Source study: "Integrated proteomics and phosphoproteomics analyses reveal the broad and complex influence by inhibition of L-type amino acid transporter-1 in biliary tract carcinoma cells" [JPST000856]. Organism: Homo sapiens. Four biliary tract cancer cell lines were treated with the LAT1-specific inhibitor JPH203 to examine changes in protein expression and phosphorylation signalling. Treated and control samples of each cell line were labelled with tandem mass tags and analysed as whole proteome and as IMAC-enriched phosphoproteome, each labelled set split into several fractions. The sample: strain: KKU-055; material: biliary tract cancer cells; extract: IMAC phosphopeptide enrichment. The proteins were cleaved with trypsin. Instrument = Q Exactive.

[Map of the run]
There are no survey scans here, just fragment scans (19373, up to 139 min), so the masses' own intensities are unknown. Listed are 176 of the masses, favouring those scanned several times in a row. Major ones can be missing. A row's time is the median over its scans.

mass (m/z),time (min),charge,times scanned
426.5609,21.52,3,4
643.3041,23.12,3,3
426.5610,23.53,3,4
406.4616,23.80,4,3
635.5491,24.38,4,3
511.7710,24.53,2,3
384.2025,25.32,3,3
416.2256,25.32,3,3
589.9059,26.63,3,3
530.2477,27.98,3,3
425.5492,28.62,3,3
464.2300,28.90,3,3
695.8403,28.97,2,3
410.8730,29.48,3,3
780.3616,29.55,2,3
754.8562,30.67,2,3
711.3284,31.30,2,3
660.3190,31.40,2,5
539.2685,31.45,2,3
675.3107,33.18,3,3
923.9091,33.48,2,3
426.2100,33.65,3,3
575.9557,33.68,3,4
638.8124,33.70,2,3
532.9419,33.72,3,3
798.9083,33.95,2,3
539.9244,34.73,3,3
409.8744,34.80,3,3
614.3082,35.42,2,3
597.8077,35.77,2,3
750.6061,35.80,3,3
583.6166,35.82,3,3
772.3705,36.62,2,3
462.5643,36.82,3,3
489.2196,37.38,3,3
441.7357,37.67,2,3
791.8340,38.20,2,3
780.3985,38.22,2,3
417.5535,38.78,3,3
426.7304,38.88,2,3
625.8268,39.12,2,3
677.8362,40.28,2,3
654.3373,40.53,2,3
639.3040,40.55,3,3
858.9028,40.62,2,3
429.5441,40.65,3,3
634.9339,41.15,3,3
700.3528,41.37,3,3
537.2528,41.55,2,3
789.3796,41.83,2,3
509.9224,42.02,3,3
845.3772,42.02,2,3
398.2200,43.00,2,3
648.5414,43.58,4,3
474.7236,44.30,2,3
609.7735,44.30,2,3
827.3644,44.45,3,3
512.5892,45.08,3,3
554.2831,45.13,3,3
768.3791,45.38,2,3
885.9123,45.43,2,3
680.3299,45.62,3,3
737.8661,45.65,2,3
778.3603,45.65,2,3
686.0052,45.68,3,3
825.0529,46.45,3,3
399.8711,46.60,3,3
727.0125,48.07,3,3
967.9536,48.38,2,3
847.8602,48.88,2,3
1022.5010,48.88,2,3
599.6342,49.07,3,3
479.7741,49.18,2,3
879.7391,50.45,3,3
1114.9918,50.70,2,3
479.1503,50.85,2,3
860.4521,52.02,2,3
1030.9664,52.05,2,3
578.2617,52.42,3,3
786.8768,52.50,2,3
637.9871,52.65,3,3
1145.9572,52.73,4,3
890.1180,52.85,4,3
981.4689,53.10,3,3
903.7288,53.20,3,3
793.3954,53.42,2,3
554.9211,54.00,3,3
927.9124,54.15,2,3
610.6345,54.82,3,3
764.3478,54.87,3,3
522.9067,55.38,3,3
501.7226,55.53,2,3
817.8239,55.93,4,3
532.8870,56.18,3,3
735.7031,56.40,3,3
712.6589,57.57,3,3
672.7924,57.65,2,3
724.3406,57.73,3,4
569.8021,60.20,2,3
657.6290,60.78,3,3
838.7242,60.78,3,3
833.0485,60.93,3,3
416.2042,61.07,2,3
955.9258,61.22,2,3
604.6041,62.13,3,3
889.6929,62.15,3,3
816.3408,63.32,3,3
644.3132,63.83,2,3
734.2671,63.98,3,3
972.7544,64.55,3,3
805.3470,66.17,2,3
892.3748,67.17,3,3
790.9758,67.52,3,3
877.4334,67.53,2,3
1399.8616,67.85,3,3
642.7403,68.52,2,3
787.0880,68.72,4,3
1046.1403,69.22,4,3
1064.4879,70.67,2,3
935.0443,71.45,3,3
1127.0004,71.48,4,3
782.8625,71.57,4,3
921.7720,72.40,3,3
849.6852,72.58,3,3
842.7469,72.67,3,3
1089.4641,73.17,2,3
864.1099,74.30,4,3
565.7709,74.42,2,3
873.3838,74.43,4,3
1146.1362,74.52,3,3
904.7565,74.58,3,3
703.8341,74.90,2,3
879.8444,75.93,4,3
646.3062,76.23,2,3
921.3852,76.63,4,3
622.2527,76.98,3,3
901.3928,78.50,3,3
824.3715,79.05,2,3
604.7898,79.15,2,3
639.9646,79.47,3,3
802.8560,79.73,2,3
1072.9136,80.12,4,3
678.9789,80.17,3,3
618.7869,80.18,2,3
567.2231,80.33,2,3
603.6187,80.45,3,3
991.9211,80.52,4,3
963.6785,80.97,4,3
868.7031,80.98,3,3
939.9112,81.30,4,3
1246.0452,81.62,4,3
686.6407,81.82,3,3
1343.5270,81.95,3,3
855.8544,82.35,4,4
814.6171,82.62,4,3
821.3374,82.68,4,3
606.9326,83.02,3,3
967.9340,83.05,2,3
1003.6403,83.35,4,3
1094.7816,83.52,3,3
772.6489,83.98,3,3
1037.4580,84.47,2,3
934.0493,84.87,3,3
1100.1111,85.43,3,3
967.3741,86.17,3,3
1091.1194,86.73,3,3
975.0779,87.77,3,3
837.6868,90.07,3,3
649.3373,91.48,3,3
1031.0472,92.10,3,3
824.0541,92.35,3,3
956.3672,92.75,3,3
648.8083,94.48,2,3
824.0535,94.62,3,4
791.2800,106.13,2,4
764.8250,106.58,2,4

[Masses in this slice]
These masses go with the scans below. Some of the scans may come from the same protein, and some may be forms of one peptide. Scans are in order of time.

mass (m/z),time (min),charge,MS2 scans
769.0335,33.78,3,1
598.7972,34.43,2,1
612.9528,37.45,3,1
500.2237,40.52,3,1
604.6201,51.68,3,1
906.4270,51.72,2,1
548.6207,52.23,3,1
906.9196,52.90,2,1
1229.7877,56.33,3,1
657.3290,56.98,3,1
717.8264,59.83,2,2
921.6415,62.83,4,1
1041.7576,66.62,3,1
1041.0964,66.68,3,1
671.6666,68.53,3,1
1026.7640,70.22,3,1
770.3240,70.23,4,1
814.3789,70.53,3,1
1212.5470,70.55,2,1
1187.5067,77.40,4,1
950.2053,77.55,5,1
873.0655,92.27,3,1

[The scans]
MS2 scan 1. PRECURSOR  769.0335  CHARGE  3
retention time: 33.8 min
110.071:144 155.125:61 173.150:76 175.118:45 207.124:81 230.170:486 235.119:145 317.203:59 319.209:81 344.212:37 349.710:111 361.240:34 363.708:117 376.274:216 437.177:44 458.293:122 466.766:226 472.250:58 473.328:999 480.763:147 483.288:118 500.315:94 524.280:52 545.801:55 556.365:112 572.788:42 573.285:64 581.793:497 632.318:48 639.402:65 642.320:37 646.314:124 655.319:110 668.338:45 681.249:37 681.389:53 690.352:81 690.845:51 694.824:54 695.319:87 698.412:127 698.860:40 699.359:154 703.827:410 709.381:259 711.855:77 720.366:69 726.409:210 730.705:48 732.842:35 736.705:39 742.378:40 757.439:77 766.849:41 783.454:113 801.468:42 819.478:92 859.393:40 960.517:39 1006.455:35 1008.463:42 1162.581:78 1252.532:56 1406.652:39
Annotated peaks: 376.274 (y1 +K(tmt)), 473.328 (y2 +P), 344.212 (b1 +(tmt)-N), 500.315 (b2 +R), 726.409 (b4 +PE), 363.708 (b4^2+), 960.517 (b6 +PH), 480.763 (b6^2+), 524.280 (b7^2+ +S), 1162.581 (b8 +D), 581.793 (b8^2+), 646.314 (b9^2+ +E), 1406.652 (b10 +N(deam)), 703.827 (b10^2+), 556.365 (y3-H2O), 801.468 (y6-H3PO4), 483.288 (b2-NH3), 709.381 (b4-NH3), 472.250 (b6-NH3^2+), 572.788 (b8-H2O^2+), 573.285 (b8-NH3^2+), 694.824 (b10-H2O^2+), 695.319 (b10-NH3^2+), 766.849 (b12-H3PO4^2+), 698.412 (a4), 207.124 (internal-PH-CO), 235.119 (internal-PH), 437.177 (internal-PHSD), 681.249 (internal-PHSDEN(deam)), 110.071 (immonium H), 230.170 (whole tag)
Rank 1: (tmt)-NRPEPHSDEN(deam)GS(ph)TTPK(tmt) - 90%
Protein: CCAAT/enhancer-binding protein zeta (CEBPZ, Q03701)

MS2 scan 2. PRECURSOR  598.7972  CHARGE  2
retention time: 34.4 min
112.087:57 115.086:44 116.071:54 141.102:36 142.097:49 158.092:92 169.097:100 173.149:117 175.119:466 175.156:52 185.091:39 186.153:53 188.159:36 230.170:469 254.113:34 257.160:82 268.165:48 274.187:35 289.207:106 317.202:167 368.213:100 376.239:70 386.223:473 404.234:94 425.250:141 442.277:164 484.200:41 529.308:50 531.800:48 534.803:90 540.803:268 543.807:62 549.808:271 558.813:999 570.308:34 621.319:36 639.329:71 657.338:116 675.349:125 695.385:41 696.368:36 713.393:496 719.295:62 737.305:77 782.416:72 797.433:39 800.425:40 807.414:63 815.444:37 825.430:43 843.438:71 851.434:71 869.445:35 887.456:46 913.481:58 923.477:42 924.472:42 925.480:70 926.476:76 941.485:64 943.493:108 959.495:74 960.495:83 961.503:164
Annotated peaks: 175.119 (y1 +R), 274.187 (y2 +V), 442.277 (y4 +PA), 529.308 (y5 +S), 713.393 (y7 +PS), 317.202 (b1 +(tmt)-S), 484.200 (b2 +S(ph)), 158.092 (y1-NH3), 257.160 (y2-NH3), 425.250 (y4-NH3), 695.385 (y7-H2O), 696.368 (y7-NH3), 782.416 (y8-H3PO4), 386.223 (b2-H3PO4), 570.308 (b4-H3PO4), 657.338 (b5-H3PO4), 737.305 (b5-H2O), 825.430 (b7-H3PO4), 289.207 (a1), 549.808 (precursor-H3PO4^2+), 141.102 (internal-PA-CO), 169.097 (internal-PA), 185.091 (internal-PS), 268.165 (internal-PAV), 112.087 (immonium R-NH3), 230.170 (whole tag)
Rank 1: (tmt)-SS(ph)PSSPAVR - 98%
Protein: Trafficking protein particle complex subunit 14 (TRAPPC14, Q8WVR3)

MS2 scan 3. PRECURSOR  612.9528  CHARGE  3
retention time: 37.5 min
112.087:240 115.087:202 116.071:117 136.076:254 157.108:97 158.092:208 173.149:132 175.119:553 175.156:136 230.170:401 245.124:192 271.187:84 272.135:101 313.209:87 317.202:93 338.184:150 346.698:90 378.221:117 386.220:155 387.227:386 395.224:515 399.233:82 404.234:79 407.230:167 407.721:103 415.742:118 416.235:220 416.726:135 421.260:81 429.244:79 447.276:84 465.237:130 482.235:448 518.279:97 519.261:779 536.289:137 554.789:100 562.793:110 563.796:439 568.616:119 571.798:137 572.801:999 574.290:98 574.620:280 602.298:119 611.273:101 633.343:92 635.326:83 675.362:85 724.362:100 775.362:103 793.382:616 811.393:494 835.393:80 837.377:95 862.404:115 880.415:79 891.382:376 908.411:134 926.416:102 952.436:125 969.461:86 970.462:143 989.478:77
Annotated peaks: 175.119 (y1 +R), 482.235 (y4 +GYS), 611.273 (y5 +E), 724.362 (y6 +L), 317.202 (b1 +(tmt)-S), 404.234 (b2 +S), 519.261 (b3 +D), 675.362 (b4 +R), 338.184 (b4^2+), 416.235 (b5^2+ +R), 157.108 (y1-H2O), 158.092 (y1-NH3), 245.124 (y2-NH3), 793.382 (y7-H3PO4), 908.411 (y8-H3PO4), 386.220 (b2-H2O), 407.230 (b5-H2O^2+), 407.721 (b5-NH3^2+), 465.237 (b6-NH3^2+), 112.087 (immonium R-NH3), 136.076 (immonium Y), 230.170 (whole tag)
Rank 1: (tmt)-SSDRRN(deam)S(ph)LEGYSR - 85%
Protein: Putative RNA-binding protein 15B (RBM15B, Q8NDT2)

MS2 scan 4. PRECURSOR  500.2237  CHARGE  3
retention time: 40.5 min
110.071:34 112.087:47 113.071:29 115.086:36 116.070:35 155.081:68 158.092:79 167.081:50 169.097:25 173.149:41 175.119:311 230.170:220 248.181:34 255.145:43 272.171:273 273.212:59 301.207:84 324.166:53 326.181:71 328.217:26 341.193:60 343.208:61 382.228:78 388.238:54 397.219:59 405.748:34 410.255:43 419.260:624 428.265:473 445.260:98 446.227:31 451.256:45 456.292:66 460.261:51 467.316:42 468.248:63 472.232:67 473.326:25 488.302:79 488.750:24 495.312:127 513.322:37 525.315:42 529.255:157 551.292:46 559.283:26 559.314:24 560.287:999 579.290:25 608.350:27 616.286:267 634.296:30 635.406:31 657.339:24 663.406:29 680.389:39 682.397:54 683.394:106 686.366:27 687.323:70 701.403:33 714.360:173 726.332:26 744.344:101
Annotated peaks: 175.119 (y1 +R), 272.171 (y2 +P), 301.207 (b1 +(tmt)-A), 388.238 (b2 +S), 445.260 (b3 +G), 560.287 (b4 +D), 657.339 (b5 +P), 714.360 (b6 +G), 158.092 (y1-NH3), 255.145 (y2-NH3), 341.193 (y3-H3PO4), 472.232 (y4-H3PO4), 529.255 (y5-H3PO4), 616.286 (y6-H3PO4), 687.323 (y7-H3PO4), 744.344 (y8-H3PO4), 273.212 (a1), 686.366 (a6), 155.081 (internal-PG), 112.087 (immonium R-NH3), 230.170 (whole tag)
Rank 1: (tmt)-ASGDPGASGMS(ph)PR - 99%
Protein: Putative RNA-binding protein 15B (RBM15B, Q8NDT2)

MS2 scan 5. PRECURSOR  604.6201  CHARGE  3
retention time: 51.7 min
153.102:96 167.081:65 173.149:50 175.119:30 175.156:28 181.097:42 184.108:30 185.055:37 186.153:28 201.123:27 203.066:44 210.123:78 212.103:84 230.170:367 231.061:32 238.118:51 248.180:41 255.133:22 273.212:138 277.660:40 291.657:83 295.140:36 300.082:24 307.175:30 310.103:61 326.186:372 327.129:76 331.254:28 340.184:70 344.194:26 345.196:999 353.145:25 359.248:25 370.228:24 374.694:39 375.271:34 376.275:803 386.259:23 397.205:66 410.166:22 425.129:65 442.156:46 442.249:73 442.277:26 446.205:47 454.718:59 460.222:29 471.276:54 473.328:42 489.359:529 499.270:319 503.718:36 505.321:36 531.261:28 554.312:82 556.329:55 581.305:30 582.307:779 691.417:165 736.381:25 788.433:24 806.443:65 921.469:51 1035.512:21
Annotated peaks: 376.275 (y1 +K(tmt)), 489.359 (y2 +I), 691.417 (y4 +SD), 806.443 (y5 +D), 921.469 (y6 +D), 1035.512 (y7 +N), 345.196 (b1 +(tmt)-D), 442.249 (b2 +P), 499.270 (b3 +G), 359.248 (y1-NH3), 788.433 (y5-H2O), 582.307 (b4-H3PO4), 471.276 (a3), 184.108 (internal-PN-CO), 185.055 (internal-DS-H2O), 203.066 (internal-DS), 212.103 (internal-PN), 231.061 (internal-DD), 327.129 (internal-PND), 442.156 (internal-PNDD), 230.170 (whole tag)
Rank 1: (tmt)-DPGT(ph)PNDDSDIK(tmt) - 99%
Protein: B-cell CLL/lymphoma 9 protein (BCL9, O00512)

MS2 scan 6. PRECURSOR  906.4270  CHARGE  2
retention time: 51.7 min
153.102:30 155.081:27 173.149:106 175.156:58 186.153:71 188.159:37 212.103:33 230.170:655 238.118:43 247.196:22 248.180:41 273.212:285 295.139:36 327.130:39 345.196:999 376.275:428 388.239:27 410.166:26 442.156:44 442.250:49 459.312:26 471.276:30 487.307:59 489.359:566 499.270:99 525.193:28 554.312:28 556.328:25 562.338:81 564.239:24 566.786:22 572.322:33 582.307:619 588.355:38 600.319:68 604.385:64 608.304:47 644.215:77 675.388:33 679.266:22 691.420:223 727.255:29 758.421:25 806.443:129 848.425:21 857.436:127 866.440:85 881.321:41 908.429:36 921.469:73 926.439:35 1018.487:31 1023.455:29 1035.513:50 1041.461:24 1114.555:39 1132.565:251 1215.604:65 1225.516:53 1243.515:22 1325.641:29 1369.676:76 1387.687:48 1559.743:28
The same neutral mass as scan 5, in a different charge state and at about the same time. Recurring here: scan 5's b2, b3, y1, y2, y4, y5, y6 and y7.
Annotated peaks: 376.275 (y1 +K(tmt)), 489.359 (y2 +I), 604.385 (y3 +D), 691.420 (y4 +S), 806.443 (y5 +D), 921.469 (y6 +D), 1035.513 (y7 +N), 1132.565 (y8 +P), 566.786 (y8^2+), 345.196 (b1 +(tmt)-D), 442.250 (b2 +P), 499.270 (b3 +G), 1018.487 (y7-NH3), 1114.555 (y8-H2O), 1215.604 (y9-H3PO4), 608.304 (y9-H3PO4^2+), 1369.676 (y11-H3PO4), 582.307 (b4-H3PO4), 908.429 (b7-H3PO4), 1023.455 (b8-H3PO4), 1225.516 (b10-H3PO4), 471.276 (a3), 857.436 (precursor-H3PO4^2+), 155.081 (internal-PG), 212.103 (internal-PN), 327.130 (internal-PND), 442.156 (internal-PNDD), 644.215 (internal-PNDDSD), 230.170 (whole tag)
Rank 1: (tmt)-DPGT(ph)PNDDSDIK(tmt) - 99%
Protein: B-cell CLL/lymphoma 9 protein (BCL9, O00512)

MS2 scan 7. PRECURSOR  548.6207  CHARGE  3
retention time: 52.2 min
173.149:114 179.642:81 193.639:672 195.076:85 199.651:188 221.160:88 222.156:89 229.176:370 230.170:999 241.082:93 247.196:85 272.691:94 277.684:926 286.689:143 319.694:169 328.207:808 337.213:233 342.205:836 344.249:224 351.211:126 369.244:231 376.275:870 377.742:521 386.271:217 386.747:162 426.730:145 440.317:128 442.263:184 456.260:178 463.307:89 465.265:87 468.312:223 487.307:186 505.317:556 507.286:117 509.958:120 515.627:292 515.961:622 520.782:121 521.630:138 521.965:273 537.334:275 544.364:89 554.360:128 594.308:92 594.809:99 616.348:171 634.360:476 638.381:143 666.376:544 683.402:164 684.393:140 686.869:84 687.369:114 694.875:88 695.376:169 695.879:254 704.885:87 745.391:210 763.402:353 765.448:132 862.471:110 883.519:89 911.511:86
Annotated peaks: 376.275 (y1 +K(tmt)), 505.317 (y2 +E), 634.360 (y3 +E), 763.402 (y4 +E), 862.471 (y5 +V), 386.271 (b1 +(tmt)-R), 193.639 (b1^2+), 487.307 (y2-H2O), 616.348 (y3-H2O), 745.391 (y4-H2O), 468.312 (b2-NH3), 554.360 (b3-H3PO4), 277.684 (b3-H3PO4^2+), 683.402 (b4-H3PO4), 342.205 (b4-H3PO4^2+), 911.511 (b6-H3PO4), 456.260 (b6-H3PO4^2+), 520.782 (b7-H3PO4^2+), 515.627 (precursor-H3PO4^3+), 230.170 (whole tag), 515.961 (precursor-H3PO4^3+ 13C)
Rank 1: (tmt)-RVS(ph)EVEEEK(tmt) picked at isotope +1 - 90%

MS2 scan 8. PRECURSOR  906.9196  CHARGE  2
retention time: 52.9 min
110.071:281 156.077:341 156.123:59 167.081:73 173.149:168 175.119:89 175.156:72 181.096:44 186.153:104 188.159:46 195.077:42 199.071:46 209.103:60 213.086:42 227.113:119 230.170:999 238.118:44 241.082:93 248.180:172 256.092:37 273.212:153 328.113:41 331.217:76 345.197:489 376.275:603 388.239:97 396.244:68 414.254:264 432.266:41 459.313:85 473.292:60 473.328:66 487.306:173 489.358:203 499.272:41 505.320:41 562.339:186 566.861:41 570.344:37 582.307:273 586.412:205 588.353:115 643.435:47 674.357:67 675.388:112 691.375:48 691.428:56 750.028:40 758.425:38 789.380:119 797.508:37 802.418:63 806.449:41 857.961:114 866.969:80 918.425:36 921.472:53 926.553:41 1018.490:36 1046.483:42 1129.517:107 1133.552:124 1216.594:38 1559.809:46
Relative to scan 6, this peptide measures about 0.99 Da heavier. Shared peaks include scan 6's b1, b3, y1, y2, y4, y5 and y6. Moved by the same mass: scan 6's y8 to 1133.552.
Annotated peaks: 376.275 (y1 +K(tmt)), 489.358 (y2 +I), 691.428 (y4 +SD), 806.449 (y5 +D), 921.472 (y6 +D), 1133.552 (y8 +PN(deam)), 345.197 (b1 +(tmt)-D), 499.272 (b3 +PG), 1018.490 (y7-H2O), 1216.594 (y9-H3PO4), 582.307 (b4-H3PO4), 414.254 (a2), 328.113 (internal-PN(deam)D), 230.170 (whole tag)
Rank 1: (tmt)-DPGT(ph)PN(deam)DDSDIK(tmt) - 90%
Protein: B-cell CLL/lymphoma 9 protein (BCL9, O00512)

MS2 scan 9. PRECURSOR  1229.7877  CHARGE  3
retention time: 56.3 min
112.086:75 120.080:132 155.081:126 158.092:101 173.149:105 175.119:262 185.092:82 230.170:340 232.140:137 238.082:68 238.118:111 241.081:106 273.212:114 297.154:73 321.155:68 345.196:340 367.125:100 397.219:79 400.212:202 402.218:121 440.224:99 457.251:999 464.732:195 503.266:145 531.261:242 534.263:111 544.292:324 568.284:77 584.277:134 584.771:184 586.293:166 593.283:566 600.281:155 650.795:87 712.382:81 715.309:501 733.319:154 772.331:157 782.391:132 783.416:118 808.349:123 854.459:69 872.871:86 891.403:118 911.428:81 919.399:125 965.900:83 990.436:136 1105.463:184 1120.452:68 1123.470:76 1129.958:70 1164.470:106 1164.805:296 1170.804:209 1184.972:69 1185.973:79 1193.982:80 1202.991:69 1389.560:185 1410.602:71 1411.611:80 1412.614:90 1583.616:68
Annotated peaks: 175.119 (y1 +R), 232.140 (y2 +G), 457.251 (y5 +PGA), 586.293 (y6 +E), 400.212 (y8^2+ +GR), 464.732 (y9^2+ +E), 593.283 (y11^2+ +QE), 650.795 (y12^2+ +D), 808.349 (y15^2+ +GEE), 872.871 (y16^2+ +E), 965.900 (y18^2+ +GE), 345.196 (b1 +(tmt)-D), 402.218 (b2 +G), 531.261 (b3 +E), 158.092 (y1-NH3), 440.224 (y5-NH3), 568.284 (y6-H2O), 782.391 (y8-NH3), 911.428 (y9-NH3), 584.277 (y11-H2O^2+), 584.771 (y11-NH3^2+), 1411.611 (y13-H2O), 1412.614 (y13-NH3), 1193.982 (y22-H3PO4^2+), 600.281 (b4-H3PO4), 772.331 (b6-H3PO4), 919.399 (b7-H3PO4), 990.436 (b8-H3PO4), 1105.463 (b9-H3PO4), 503.266 (a3), 155.081 (internal-PG), 112.086 (immonium R-NH3), 120.080 (immonium F), 230.170 (whole tag)
Rank 1: (tmt)-DGES(ph)DGFADEEES(ph)GEEGEEDQEEGREPGAGR - 99%
Protein: Nestin (NES, P48681)

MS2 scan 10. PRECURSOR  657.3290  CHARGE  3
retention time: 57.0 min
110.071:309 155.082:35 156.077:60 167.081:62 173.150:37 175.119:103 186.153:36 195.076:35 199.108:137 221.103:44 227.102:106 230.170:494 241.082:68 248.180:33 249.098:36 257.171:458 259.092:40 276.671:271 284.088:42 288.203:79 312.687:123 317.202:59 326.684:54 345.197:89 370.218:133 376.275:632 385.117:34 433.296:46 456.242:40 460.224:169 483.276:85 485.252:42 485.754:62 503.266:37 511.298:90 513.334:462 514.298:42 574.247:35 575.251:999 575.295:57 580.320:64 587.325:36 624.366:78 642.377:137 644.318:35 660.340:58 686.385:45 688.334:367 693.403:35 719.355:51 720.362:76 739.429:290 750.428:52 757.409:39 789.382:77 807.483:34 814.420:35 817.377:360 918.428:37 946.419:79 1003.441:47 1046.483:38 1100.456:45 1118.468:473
Annotated peaks: 376.275 (y1 +K(tmt)), 513.334 (y2 +H), 257.171 (y2^2+), 642.377 (y3 +E), 739.429 (y4 +P), 370.218 (y4^2+), 345.197 (b1 +(tmt)-D), 460.224 (b2 +D), 575.251 (b3 +D), 688.334 (b4 +I), 817.377 (b5 +E), 946.419 (b6 +E), 1003.441 (b7 +G), 1118.468 (b8 +D), 624.366 (y3-H2O), 312.687 (y3-H2O^2+), 1100.456 (b8-H2O), 317.202 (a1), 660.340 (a4), 789.382 (a5), 918.428 (a6), 199.108 (internal-PE-CO), 227.102 (internal-PE), 241.082 (internal-EE-H2O), 259.092 (internal-EE), 110.071 (immonium H), 230.170 (whole tag)
Rank 1: (tmt)-DDDIEEGDLPEHK(tmt) - 99%
Protein: LRP chaperone MESD (MESD, Q14696)

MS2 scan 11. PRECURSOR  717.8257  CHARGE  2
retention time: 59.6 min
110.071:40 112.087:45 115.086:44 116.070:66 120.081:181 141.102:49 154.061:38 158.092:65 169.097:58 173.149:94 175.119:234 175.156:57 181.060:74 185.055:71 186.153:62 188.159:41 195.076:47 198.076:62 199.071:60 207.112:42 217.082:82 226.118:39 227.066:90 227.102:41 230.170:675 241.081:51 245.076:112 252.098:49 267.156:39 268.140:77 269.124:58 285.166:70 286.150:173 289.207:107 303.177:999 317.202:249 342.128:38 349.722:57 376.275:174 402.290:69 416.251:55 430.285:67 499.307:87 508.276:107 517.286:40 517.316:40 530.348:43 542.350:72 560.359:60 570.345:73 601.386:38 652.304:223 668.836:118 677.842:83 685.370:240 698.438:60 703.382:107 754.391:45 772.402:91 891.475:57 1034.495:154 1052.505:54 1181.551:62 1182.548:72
Annotated peaks: 175.119 (y1 +R), 303.177 (y2 +Q), 652.304 (y5 +SFD), 317.202 (b1 +(tmt)-S), 430.285 (b2 +I), 158.092 (y1-NH3), 285.166 (y2-H2O), 286.150 (y2-NH3), 499.307 (b3-H3PO4), 570.345 (b4-H3PO4), 685.370 (b5-H3PO4), 772.402 (b6-H3PO4), 1034.495 (b8-H3PO4), 289.207 (a1), 402.290 (a2), 668.836 (precursor-H3PO4^2+), 112.087 (immonium R-NH3), 120.081 (immonium F), 230.170 (whole tag)
Rank 1: (tmt)-SIS(ph)ADSFDQR - 98%
Protein: B-cell CLL/lymphoma 9 protein (BCL9, O00512)

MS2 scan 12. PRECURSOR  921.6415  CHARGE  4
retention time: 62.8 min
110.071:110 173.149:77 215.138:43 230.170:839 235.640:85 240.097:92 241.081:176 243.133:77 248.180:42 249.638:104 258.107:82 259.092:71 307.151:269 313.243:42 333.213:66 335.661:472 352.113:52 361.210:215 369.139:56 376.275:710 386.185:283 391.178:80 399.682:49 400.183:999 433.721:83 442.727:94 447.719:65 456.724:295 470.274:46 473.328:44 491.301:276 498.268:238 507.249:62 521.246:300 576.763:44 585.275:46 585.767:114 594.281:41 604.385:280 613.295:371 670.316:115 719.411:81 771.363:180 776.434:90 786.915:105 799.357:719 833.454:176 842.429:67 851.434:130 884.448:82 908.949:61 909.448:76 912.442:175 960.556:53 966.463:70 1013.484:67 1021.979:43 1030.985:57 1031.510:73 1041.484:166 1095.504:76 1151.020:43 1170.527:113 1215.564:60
Annotated peaks: 376.275 (y1 +K(tmt)), 491.301 (y2 +D), 604.385 (y3 +L), 719.411 (y4 +D), 776.434 (y5 +G), 833.454 (y6 +G), 361.210 (b1 +(tmt)-M), 498.268 (b2 +H), 249.638 (b2^2+), 613.295 (b3 +D), 307.151 (b3^2+), 670.316 (b4 +G), 335.661 (b4^2+), 799.357 (b5 +E), 400.183 (b5^2+), 912.442 (b6 +L), 456.724 (b6^2+), 1041.484 (b7 +E), 521.246 (b7^2+), 1170.527 (b8 +E), 585.767 (b8^2+), 1031.510 (y8-H3PO4), 391.178 (b5-H2O^2+), 447.719 (b6-H2O^2+), 576.763 (b8-H2O^2+), 333.213 (a1), 470.274 (a2), 771.363 (a5), 884.448 (a6), 1013.484 (a7), 215.138 (internal-EL-CO), 240.097 (internal-EQ-H2O), 241.081 (internal-EE-H2O), 243.133 (internal-EL), 258.107 (internal-EQ), 259.092 (internal-EE), 110.071 (immonium H), 230.170 (whole tag)
Rank 1: (tmt)-MHDGELEEQEEDDEK(tmt)S(ph)DS(ph)EGGDLDK(tmt) - 99%
Protein: Midasin (MDN1, Q9NU22)

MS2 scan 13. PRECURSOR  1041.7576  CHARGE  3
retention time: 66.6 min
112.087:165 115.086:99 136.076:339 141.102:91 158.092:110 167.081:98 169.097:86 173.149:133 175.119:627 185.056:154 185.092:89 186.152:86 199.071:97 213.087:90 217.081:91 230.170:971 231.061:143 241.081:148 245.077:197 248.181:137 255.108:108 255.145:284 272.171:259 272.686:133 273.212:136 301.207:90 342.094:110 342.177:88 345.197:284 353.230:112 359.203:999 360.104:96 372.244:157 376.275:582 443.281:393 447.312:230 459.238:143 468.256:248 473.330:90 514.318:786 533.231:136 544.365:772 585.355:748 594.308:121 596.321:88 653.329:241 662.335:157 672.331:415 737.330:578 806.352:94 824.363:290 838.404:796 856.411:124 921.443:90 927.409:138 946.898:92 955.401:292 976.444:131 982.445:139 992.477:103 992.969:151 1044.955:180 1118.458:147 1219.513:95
Annotated peaks: 175.119 (y1 +R), 272.171 (y2 +P), 359.203 (y3 +S), 672.331 (y6 +PTD), 345.197 (b1 +(tmt)-D), 459.238 (b2 +N), 737.330 (b4 +YD), 824.363 (b5 +S), 955.401 (b6 +M), 1118.458 (b7 +Y), 1219.513 (b8 +T), 158.092 (y1-NH3), 255.145 (y2-NH3), 342.177 (y3-NH3), 838.404 (y8-H3PO4), 806.352 (b5-H2O), 594.308 (a3), 927.409 (a6), 112.087 (immonium R-NH3), 136.076 (immonium Y), 230.170 (whole tag)
Rank 1: (tmt)-DNYDSMYTASENDRLT(ph)PS(ph)PTDSPR picked at isotope +2 - 35% / (tmt)-DNYDSMYTAS(ph)ENDRLTPS(ph)PTDSPR picked at isotope +2 - 25% / (tmt)-DNYDSMYTAS(ph)EN(deam)DRLT(ph)PSPTDSPR picked at isotope +1 - 20% / (tmt)-DNYDSMYTAS(ph)ENDRLT(ph)PSPTDSPR picked at isotope +2 - 15%
Protein: Isoform 2 of Eomesodermin homolog (EOMES, O95936-2)

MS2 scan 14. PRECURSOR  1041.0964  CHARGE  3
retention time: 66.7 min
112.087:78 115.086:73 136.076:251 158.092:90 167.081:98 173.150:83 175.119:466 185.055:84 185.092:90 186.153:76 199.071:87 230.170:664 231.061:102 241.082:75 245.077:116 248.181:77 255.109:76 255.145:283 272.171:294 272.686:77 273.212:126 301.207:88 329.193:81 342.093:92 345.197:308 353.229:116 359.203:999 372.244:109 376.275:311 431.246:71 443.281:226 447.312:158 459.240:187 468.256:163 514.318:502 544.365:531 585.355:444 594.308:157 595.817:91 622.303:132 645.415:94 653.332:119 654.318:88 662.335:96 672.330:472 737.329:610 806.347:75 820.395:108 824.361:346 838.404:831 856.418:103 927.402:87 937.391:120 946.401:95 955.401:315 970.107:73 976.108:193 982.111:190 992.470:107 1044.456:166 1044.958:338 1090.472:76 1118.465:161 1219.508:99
Annotated peaks: 175.119 (y1 +R), 272.171 (y2 +P), 359.203 (y3 +S), 672.330 (y6 +PTD), 345.197 (b1 +(tmt)-D), 459.240 (b2 +N), 622.303 (b3 +Y), 737.329 (b4 +D), 824.361 (b5 +S), 955.401 (b6 +M), 1118.465 (b7 +Y), 1219.508 (b8 +T), 946.401 (b14^2+), 158.092 (y1-NH3), 255.145 (y2-NH3), 654.318 (y6-H2O), 838.404 (y8-H3PO4), 806.347 (b5-H2O), 937.391 (b6-H2O), 1044.456 (b16-H3PO4^2+), 431.246 (a2), 594.308 (a3), 927.402 (a6), 1090.472 (a7), 167.081 (internal-SP-H2O), 185.092 (internal-SP), 112.087 (immonium R-NH3), 136.076 (immonium Y), 230.170 (whole tag), 1044.958 (b16-H3PO4^2+ 13C)
Rank 1: (tmt)-DNYDSMYTASENDRLT(ph)PS(ph)PTDSPR - 98%
Protein: Isoform 2 of Eomesodermin homolog (EOMES, O95936-2)

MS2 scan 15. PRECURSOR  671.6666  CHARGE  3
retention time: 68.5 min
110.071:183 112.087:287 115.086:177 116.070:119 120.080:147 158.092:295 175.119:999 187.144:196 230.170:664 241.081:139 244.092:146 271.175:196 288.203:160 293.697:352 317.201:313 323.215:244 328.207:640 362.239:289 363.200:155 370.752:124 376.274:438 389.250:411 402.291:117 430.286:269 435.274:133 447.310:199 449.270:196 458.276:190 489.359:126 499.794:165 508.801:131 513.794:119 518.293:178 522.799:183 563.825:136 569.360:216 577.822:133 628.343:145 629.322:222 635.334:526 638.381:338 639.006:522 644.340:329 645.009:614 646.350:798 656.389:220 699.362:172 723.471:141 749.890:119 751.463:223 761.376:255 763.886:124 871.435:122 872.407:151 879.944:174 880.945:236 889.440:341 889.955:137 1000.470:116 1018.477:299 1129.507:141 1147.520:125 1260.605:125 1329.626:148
Annotated peaks: 175.119 (y1 +R), 288.203 (y2 +L), 389.250 (y3 +T), 518.293 (y4 +E), 646.350 (y5 +Q), 761.376 (y6 +D), 889.440 (y7 +Q), 1018.477 (y8 +E), 1147.520 (y9 +E), 1260.605 (y10 +L), 317.201 (b1 +(tmt)-S), 430.286 (b2 +L), 293.697 (b3^2+ +R), 158.092 (y1-NH3), 271.175 (y2-NH3), 628.343 (y5-H2O), 629.322 (y5-NH3), 872.407 (y7-NH3), 1000.470 (y8-H2O), 1129.507 (y9-H2O), 1329.626 (y11-H3PO4), 569.360 (b3-NH3), 328.207 (b4-H3PO4^2+), 449.270 (b6-H3PO4^2+), 513.794 (b7-H3PO4^2+), 577.822 (b8-H3PO4^2+), 635.334 (b9-H3PO4^2+), 699.362 (b10-H3PO4^2+), 763.886 (b11-H3PO4^2+), 402.291 (a2), 639.006 (precursor-H3PO4^3+), 244.092 (internal-QD), 112.087 (immonium R-NH3), 230.170 (whole tag)
Rank 1: (tmt)-SLRS(ph)LEEQDQETLR - 99%
Protein: Nestin (NES, P48681)

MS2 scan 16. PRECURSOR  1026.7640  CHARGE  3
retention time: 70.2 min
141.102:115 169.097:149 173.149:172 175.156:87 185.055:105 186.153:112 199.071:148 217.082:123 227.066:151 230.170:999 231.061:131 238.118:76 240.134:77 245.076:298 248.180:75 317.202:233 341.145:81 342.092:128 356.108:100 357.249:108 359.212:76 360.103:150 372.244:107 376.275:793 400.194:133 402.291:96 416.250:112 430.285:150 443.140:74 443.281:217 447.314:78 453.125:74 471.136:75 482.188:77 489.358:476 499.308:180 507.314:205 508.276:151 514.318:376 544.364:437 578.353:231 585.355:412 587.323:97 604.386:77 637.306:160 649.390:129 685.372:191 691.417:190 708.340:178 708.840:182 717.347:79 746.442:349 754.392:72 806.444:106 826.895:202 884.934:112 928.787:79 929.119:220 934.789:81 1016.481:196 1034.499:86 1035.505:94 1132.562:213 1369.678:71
Against scan 6, the neutral mass is about 1266.43 Da heavier. The peaks in common include that scan's y1, y2, y3, y4, y5, y7 and y8.
Annotated peaks: 376.275 (y1 +K(tmt)), 489.358 (y2 +I), 604.386 (y3 +D), 691.417 (y4 +S), 806.444 (y5 +D), 1035.505 (y7 +ND), 1132.562 (y8 +P), 317.202 (b1 +(tmt)-S), 430.285 (b2 +I), 1369.678 (y11-H3PO4), 884.934 (y14-H3PO4^2+), 499.308 (b3-H3PO4), 685.372 (b5-H3PO4), 402.291 (a2), 400.194 (internal-DQR), 230.170 (whole tag)
Rank 1: (tmt)-SIS(ph)ADS(ph)FDQRDPGT(ph)PNDDSDIK(tmt) - 95%
Protein: B-cell CLL/lymphoma 9 protein (BCL9, O00512)

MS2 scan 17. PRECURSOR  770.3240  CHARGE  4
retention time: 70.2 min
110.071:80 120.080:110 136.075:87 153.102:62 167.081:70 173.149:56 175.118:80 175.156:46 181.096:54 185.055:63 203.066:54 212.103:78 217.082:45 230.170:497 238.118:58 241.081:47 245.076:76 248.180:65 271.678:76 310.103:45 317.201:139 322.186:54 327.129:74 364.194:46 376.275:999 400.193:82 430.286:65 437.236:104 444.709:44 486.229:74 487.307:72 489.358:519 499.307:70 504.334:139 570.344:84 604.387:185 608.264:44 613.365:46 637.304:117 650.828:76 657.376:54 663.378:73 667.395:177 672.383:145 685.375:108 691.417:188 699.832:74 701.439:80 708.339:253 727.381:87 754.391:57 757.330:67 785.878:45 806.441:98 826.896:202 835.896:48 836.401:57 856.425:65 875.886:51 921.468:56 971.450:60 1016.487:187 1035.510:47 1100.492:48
Same neutral mass as scan 16, at another charge and at about the same time. The peaks in common include that scan's b1, b2, y1, y2, y3, y4, y5 and y7.
Annotated peaks: 376.275 (y1 +K(tmt)), 489.358 (y2 +I), 604.387 (y3 +D), 691.417 (y4 +S), 806.441 (y5 +D), 921.468 (y6 +D), 1035.510 (y7 +N), 317.201 (b1 +(tmt)-S), 430.286 (b2 +I), 499.307 (b3-H3PO4), 570.344 (b4-H3PO4), 685.375 (b5-H3PO4), 757.330 (b11-H3PO4^2+), 327.129 (internal-PND), 400.193 (internal-DQR), 120.080 (immonium F), 230.170 (whole tag)
Rank 1: (tmt)-SIS(ph)ADS(ph)FDQRDPGT(ph)PNDDSDIK(tmt) - 98%
Protein: B-cell CLL/lymphoma 9 protein (BCL9, O00512)

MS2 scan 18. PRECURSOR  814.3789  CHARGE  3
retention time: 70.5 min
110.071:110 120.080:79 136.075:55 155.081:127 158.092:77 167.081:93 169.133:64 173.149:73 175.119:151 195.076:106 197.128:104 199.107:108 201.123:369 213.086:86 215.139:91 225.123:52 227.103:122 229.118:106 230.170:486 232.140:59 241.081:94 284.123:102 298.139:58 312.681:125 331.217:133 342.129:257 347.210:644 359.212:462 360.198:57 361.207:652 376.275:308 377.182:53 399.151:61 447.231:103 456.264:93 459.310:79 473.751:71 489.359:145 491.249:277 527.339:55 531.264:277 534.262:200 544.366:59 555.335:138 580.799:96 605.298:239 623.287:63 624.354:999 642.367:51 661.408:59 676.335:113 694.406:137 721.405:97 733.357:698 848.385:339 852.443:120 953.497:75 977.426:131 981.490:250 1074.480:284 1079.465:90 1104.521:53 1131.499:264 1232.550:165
Annotated peaks: 175.119 (y1 +R), 232.140 (y2 +G), 360.198 (y4 +GA), 447.231 (y5 +S), 534.262 (y6 +S), 605.298 (y7 +A), 676.335 (y8 +A), 733.357 (y9 +G), 848.385 (y10 +D), 977.426 (y11 +E), 1074.480 (y12 +P), 1131.499 (y13 +G), 1232.550 (y14 +T), 359.212 (b1 +(tmt)-E), 456.264 (b2 +P), 555.335 (b3 +V), 158.092 (y1-NH3), 624.354 (b4-H3PO4), 721.405 (b5-H3PO4), 331.217 (a1), 527.339 (a3), 155.081 (internal-GP), 169.133 (internal-PV-CO), 197.128 (internal-PV), 199.107 (internal-PE-CO), 215.139 (internal-LT), 227.103 (internal-PE), 284.123 (internal-GPE), 342.129 (internal-PED), 399.151 (internal-GPED), 230.170 (whole tag)
Rank 1: (tmt)-EPVS(ph)PM(ox)ELTGPEDGAASSGAGR picked at isotope +1 - 95%
Protein: Lysine-specific demethylase 4B (KDM4B, O94953)

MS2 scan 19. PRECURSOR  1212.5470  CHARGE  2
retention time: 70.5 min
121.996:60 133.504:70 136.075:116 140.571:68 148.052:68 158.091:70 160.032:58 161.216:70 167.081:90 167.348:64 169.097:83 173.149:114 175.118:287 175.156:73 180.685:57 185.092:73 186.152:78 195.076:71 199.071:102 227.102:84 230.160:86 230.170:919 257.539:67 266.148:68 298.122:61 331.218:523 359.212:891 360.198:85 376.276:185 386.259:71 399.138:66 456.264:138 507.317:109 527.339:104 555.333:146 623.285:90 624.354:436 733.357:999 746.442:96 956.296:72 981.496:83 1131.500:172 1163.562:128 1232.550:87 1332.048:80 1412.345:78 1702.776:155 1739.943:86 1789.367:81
Annotated peaks: 175.118 (y1 +R), 360.198 (y4 +GAG), 733.357 (y9), 1131.500 (y13), 1232.550 (y14 +T), 1702.776 (y18), 359.212 (b1 +(tmt)-E), 456.264 (b2 +P), 555.333 (b3 +V), 158.091 (y1-NH3), 624.354 (b4-H3PO4), 981.496 (b7-H3PO4), 331.218 (a1), 527.339 (a3), 1163.562 (precursor-H3PO4^2+), 227.102 (internal-PE), 230.170 (whole tag)
Rank 1: (tmt)-EPVS(ph)PMELTGPEDGAASSGAGR - 90%
Protein: Lysine-specific demethylase 4B (KDM4B, O94953)

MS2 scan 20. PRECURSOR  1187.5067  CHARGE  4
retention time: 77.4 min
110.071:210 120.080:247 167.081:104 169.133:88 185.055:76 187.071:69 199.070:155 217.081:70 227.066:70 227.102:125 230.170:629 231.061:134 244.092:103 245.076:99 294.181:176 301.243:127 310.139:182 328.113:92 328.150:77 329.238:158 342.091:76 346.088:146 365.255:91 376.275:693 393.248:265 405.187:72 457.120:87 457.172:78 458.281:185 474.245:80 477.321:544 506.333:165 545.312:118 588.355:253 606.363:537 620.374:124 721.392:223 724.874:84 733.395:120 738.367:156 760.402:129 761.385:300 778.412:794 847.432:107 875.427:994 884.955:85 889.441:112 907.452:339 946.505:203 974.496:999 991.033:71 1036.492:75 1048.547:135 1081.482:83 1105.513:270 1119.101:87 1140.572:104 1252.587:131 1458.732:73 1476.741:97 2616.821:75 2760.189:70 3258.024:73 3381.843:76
Annotated peaks: 376.275 (y1 +K(tmt)), 477.321 (y2 +T), 606.363 (y3 +E), 721.392 (y4 +D), 778.412 (y5 +G), 907.452 (y6 +E), 1036.492 (y7 +E), 329.238 (b1 +(tmt)-V), 458.281 (b2 +E), 545.312 (b3 +S), 761.385 (b5 +SE), 875.427 (b6 +N), 974.496 (b7 +V), 588.355 (y3-H2O), 760.402 (y5-H2O), 889.441 (y6-H2O), 1105.513 (y8-H3PO4), 1252.587 (y9-H3PO4), 1140.572 (b9-H3PO4), 738.367 (b12-H3PO4^2+), 884.955 (b15-H3PO4^2+), 991.033 (b17-H3PO4^2+), 301.243 (a1), 733.395 (a5), 847.432 (a6), 946.505 (a7), 187.071 (internal-AD), 199.070 (internal-ES-H2O), 217.081 (internal-ES), 227.066 (internal-DE-H2O), 231.061 (internal-DD), 244.092 (internal-EN), 245.076 (internal-DE), 294.181 (internal-PPV), 346.088 (internal-DDD), 393.248 (internal-PPVV), 506.333 (internal-PPVVI), 620.374 (internal-PPVVIN), 110.071 (immonium H), 120.080 (immonium F), 230.170 (whole tag)
Rank 1: (tmt)-VESSENVPS(ph)PTHPPVVINAADDDEDDDDQFS(ph)EEGDETK(tmt) - 90% / (tmt)-VESSENVPSPT(ph)HPPVVINAADDDEDDDDQFS(ph)EEGDETK(tmt) - 10%
Protein: Zinc finger CCCH domain-containing protein 11A (ZC3H11A, O75152)

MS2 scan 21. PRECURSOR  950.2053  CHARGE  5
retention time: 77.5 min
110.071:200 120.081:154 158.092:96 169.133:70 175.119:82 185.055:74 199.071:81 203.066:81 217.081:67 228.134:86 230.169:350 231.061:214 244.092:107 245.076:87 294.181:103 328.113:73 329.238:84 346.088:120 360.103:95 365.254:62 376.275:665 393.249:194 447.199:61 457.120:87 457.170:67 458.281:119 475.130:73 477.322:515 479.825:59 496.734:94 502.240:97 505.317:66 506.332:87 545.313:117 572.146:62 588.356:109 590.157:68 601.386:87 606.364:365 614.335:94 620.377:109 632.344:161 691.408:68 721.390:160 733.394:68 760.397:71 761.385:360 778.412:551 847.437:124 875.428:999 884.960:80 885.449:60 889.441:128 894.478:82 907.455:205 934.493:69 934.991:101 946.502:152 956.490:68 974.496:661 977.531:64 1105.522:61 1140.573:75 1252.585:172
The same neutral mass as scan 20, at another charge and at about the same time. Recurring here: that scan's b6, b7, y1, y2, y3, y4, y5 and y6.
Annotated peaks: 376.275 (y1 +K(tmt)), 477.322 (y2 +T), 606.364 (y3 +E), 721.390 (y4 +D), 778.412 (y5 +G), 907.455 (y6 +E), 329.238 (b1 +(tmt)-V), 458.281 (b2 +E), 545.313 (b3 +S), 632.344 (b4 +S), 761.385 (b5 +E), 875.428 (b6 +N), 974.496 (b7 +V), 588.356 (y3-H2O), 760.397 (y5-H2O), 889.441 (y6-H2O), 1105.522 (y8-H3PO4), 1252.585 (y9-H3PO4), 614.335 (b4-H2O), 956.490 (b7-H2O), 1140.573 (b9-H3PO4), 884.960 (b15-H3PO4^2+), 934.493 (b16-H3PO4^2+), 733.394 (a5), 847.437 (a6), 946.502 (a7), 199.071 (internal-ES-H2O), 203.066 (internal-DD-CO), 217.081 (internal-ES), 228.134 (internal-IN), 231.061 (internal-DD), 244.092 (internal-EN), 245.076 (internal-DE), 294.181 (internal-PPV), 346.088 (internal-DDD), 360.103 (internal-DDE), 393.249 (internal-PPVV), 475.130 (internal-DDDE), 506.332 (internal-PPVVI), 620.377 (internal-PPVVIN), 110.071 (immonium H), 120.081 (immonium F), 230.169 (whole tag), 934.991 (b16-H3PO4^2+ 13C)
Rank 1: (tmt)-VESSENVPS(ph)PTHPPVVINAADDDEDDDDQFS(ph)EEGDETK(tmt) - 85% / (tmt)-VESSENVPSPT(ph)HPPVVINAADDDEDDDDQFS(ph)EEGDETK(tmt) - 5%
Protein: Zinc finger CCCH domain-containing protein 11A (ZC3H11A, O75152)

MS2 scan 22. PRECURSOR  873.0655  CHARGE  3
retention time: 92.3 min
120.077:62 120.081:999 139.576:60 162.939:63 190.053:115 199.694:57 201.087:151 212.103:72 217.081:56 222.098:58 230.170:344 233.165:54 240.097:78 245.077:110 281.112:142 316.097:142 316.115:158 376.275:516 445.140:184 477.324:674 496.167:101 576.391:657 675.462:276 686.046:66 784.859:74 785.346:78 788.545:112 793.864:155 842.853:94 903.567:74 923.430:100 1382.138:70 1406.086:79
Annotated peaks: 376.275 (y1 +K(tmt)), 477.324 (y2 +T), 576.391 (y3 +V), 675.462 (y4 +V), 788.545 (y5 +L), 903.567 (y6 +D), 190.053 (b1 +(ac)-M(ox)), 316.097 (b3-H3PO4), 445.140 (b4-H3PO4), 201.087 (internal-AE), 217.081 (internal-ED-CO), 245.077 (internal-ED), 316.115 (internal-AED), 230.170 (whole tag)
Rank 1: (ac)-M(ox)S(ph)GEDEQQEQTIAEDLVVTK(tmt) - 85%
Protein: Proliferation-associated protein 2G4 (PA2G4, Q9UQ80)

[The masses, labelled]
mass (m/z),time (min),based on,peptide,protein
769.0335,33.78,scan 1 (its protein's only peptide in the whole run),(tmt)-NRPEPHSDEN(deam)GS(ph)TTPK(tmt),CEBPZ (rests on one peptide)
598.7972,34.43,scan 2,(tmt)-SS(ph)PSSPAVR,TRAPPC14
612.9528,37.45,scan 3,(tmt)-SSDRRN(deam)S(ph)LEGYSR,RBM15B
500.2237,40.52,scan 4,(tmt)-ASGDPGASGMS(ph)PR,RBM15B
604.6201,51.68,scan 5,(tmt)-DPGT(ph)PNDDSDIK(tmt),BCL9
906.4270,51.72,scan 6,(tmt)-DPGT(ph)PNDDSDIK(tmt),BCL9
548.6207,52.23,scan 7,(tmt)-RVS(ph)EVEEEK(tmt) picked at isotope +1,-
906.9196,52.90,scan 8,(tmt)-DPGT(ph)PN(deam)DDSDIK(tmt),BCL9
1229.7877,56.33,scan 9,(tmt)-DGES(ph)DGFADEEES(ph)GEEGEEDQEEGREPGAGR,NES
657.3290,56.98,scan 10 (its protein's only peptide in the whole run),(tmt)-DDDIEEGDLPEHK(tmt),MESD (rests on one peptide)
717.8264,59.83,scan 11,(tmt)-SIS(ph)ADSFDQR,BCL9
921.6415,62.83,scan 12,(tmt)-MHDGELEEQEEDDEK(tmt)S(ph)DS(ph)EGGDLDK(tmt),MDN1
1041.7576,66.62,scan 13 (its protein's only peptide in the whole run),(tmt)-DNYDSMYTASENDRLT(ph)PS(ph)PTDSPR picked at isotope +2 (modification uncertain),EOMES (rests on one peptide)
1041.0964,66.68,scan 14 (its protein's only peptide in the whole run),(tmt)-DNYDSMYTASENDRLT(ph)PS(ph)PTDSPR,EOMES (rests on one peptide)
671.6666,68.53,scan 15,(tmt)-SLRS(ph)LEEQDQETLR,NES
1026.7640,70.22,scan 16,(tmt)-SIS(ph)ADS(ph)FDQRDPGT(ph)PNDDSDIK(tmt),BCL9
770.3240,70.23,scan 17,(tmt)-SIS(ph)ADS(ph)FDQRDPGT(ph)PNDDSDIK(tmt),BCL9
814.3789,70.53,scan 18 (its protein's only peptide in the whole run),(tmt)-EPVS(ph)PM(ox)ELTGPEDGAASSGAGR picked at isotope +1,KDM4B (rests on one peptide)
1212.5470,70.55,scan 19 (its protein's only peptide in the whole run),(tmt)-EPVS(ph)PMELTGPEDGAASSGAGR,KDM4B (rests on one peptide)
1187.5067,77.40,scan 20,(tmt)-VESSENVPS(ph)PTHPPVVINAADDDEDDDDQFS(ph)EEGDETK(tmt) (site uncertain),ZC3H11A
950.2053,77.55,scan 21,(tmt)-VESSENVPS(ph)PTHPPVVINAADDDEDDDDQFS(ph)EEGDETK(tmt) (site uncertain),ZC3H11A
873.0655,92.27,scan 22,(ac)-M(ox)S(ph)GEDEQQEQTIAEDLVVTK(tmt),PA2G4

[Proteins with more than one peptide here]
- Scans 3 and 4: 2 peptides of Putative RNA-binding protein 15B (RBM15B, Q8NDT2). These scans cover residues 99-111 and 556-568 of its 890 residues.
- Scans 5, 6, 8, 11, 16 and 17: 3 peptides of B-cell CLL/lymphoma 9 protein (BCL9, O00512). These scans cover residues 102-123 of its 1426 residues.
- Scans 9 and 15: 2 peptides of Nestin (NES, P48681). These scans cover residues 743-756 and 1406-1436 of its 1621 residues.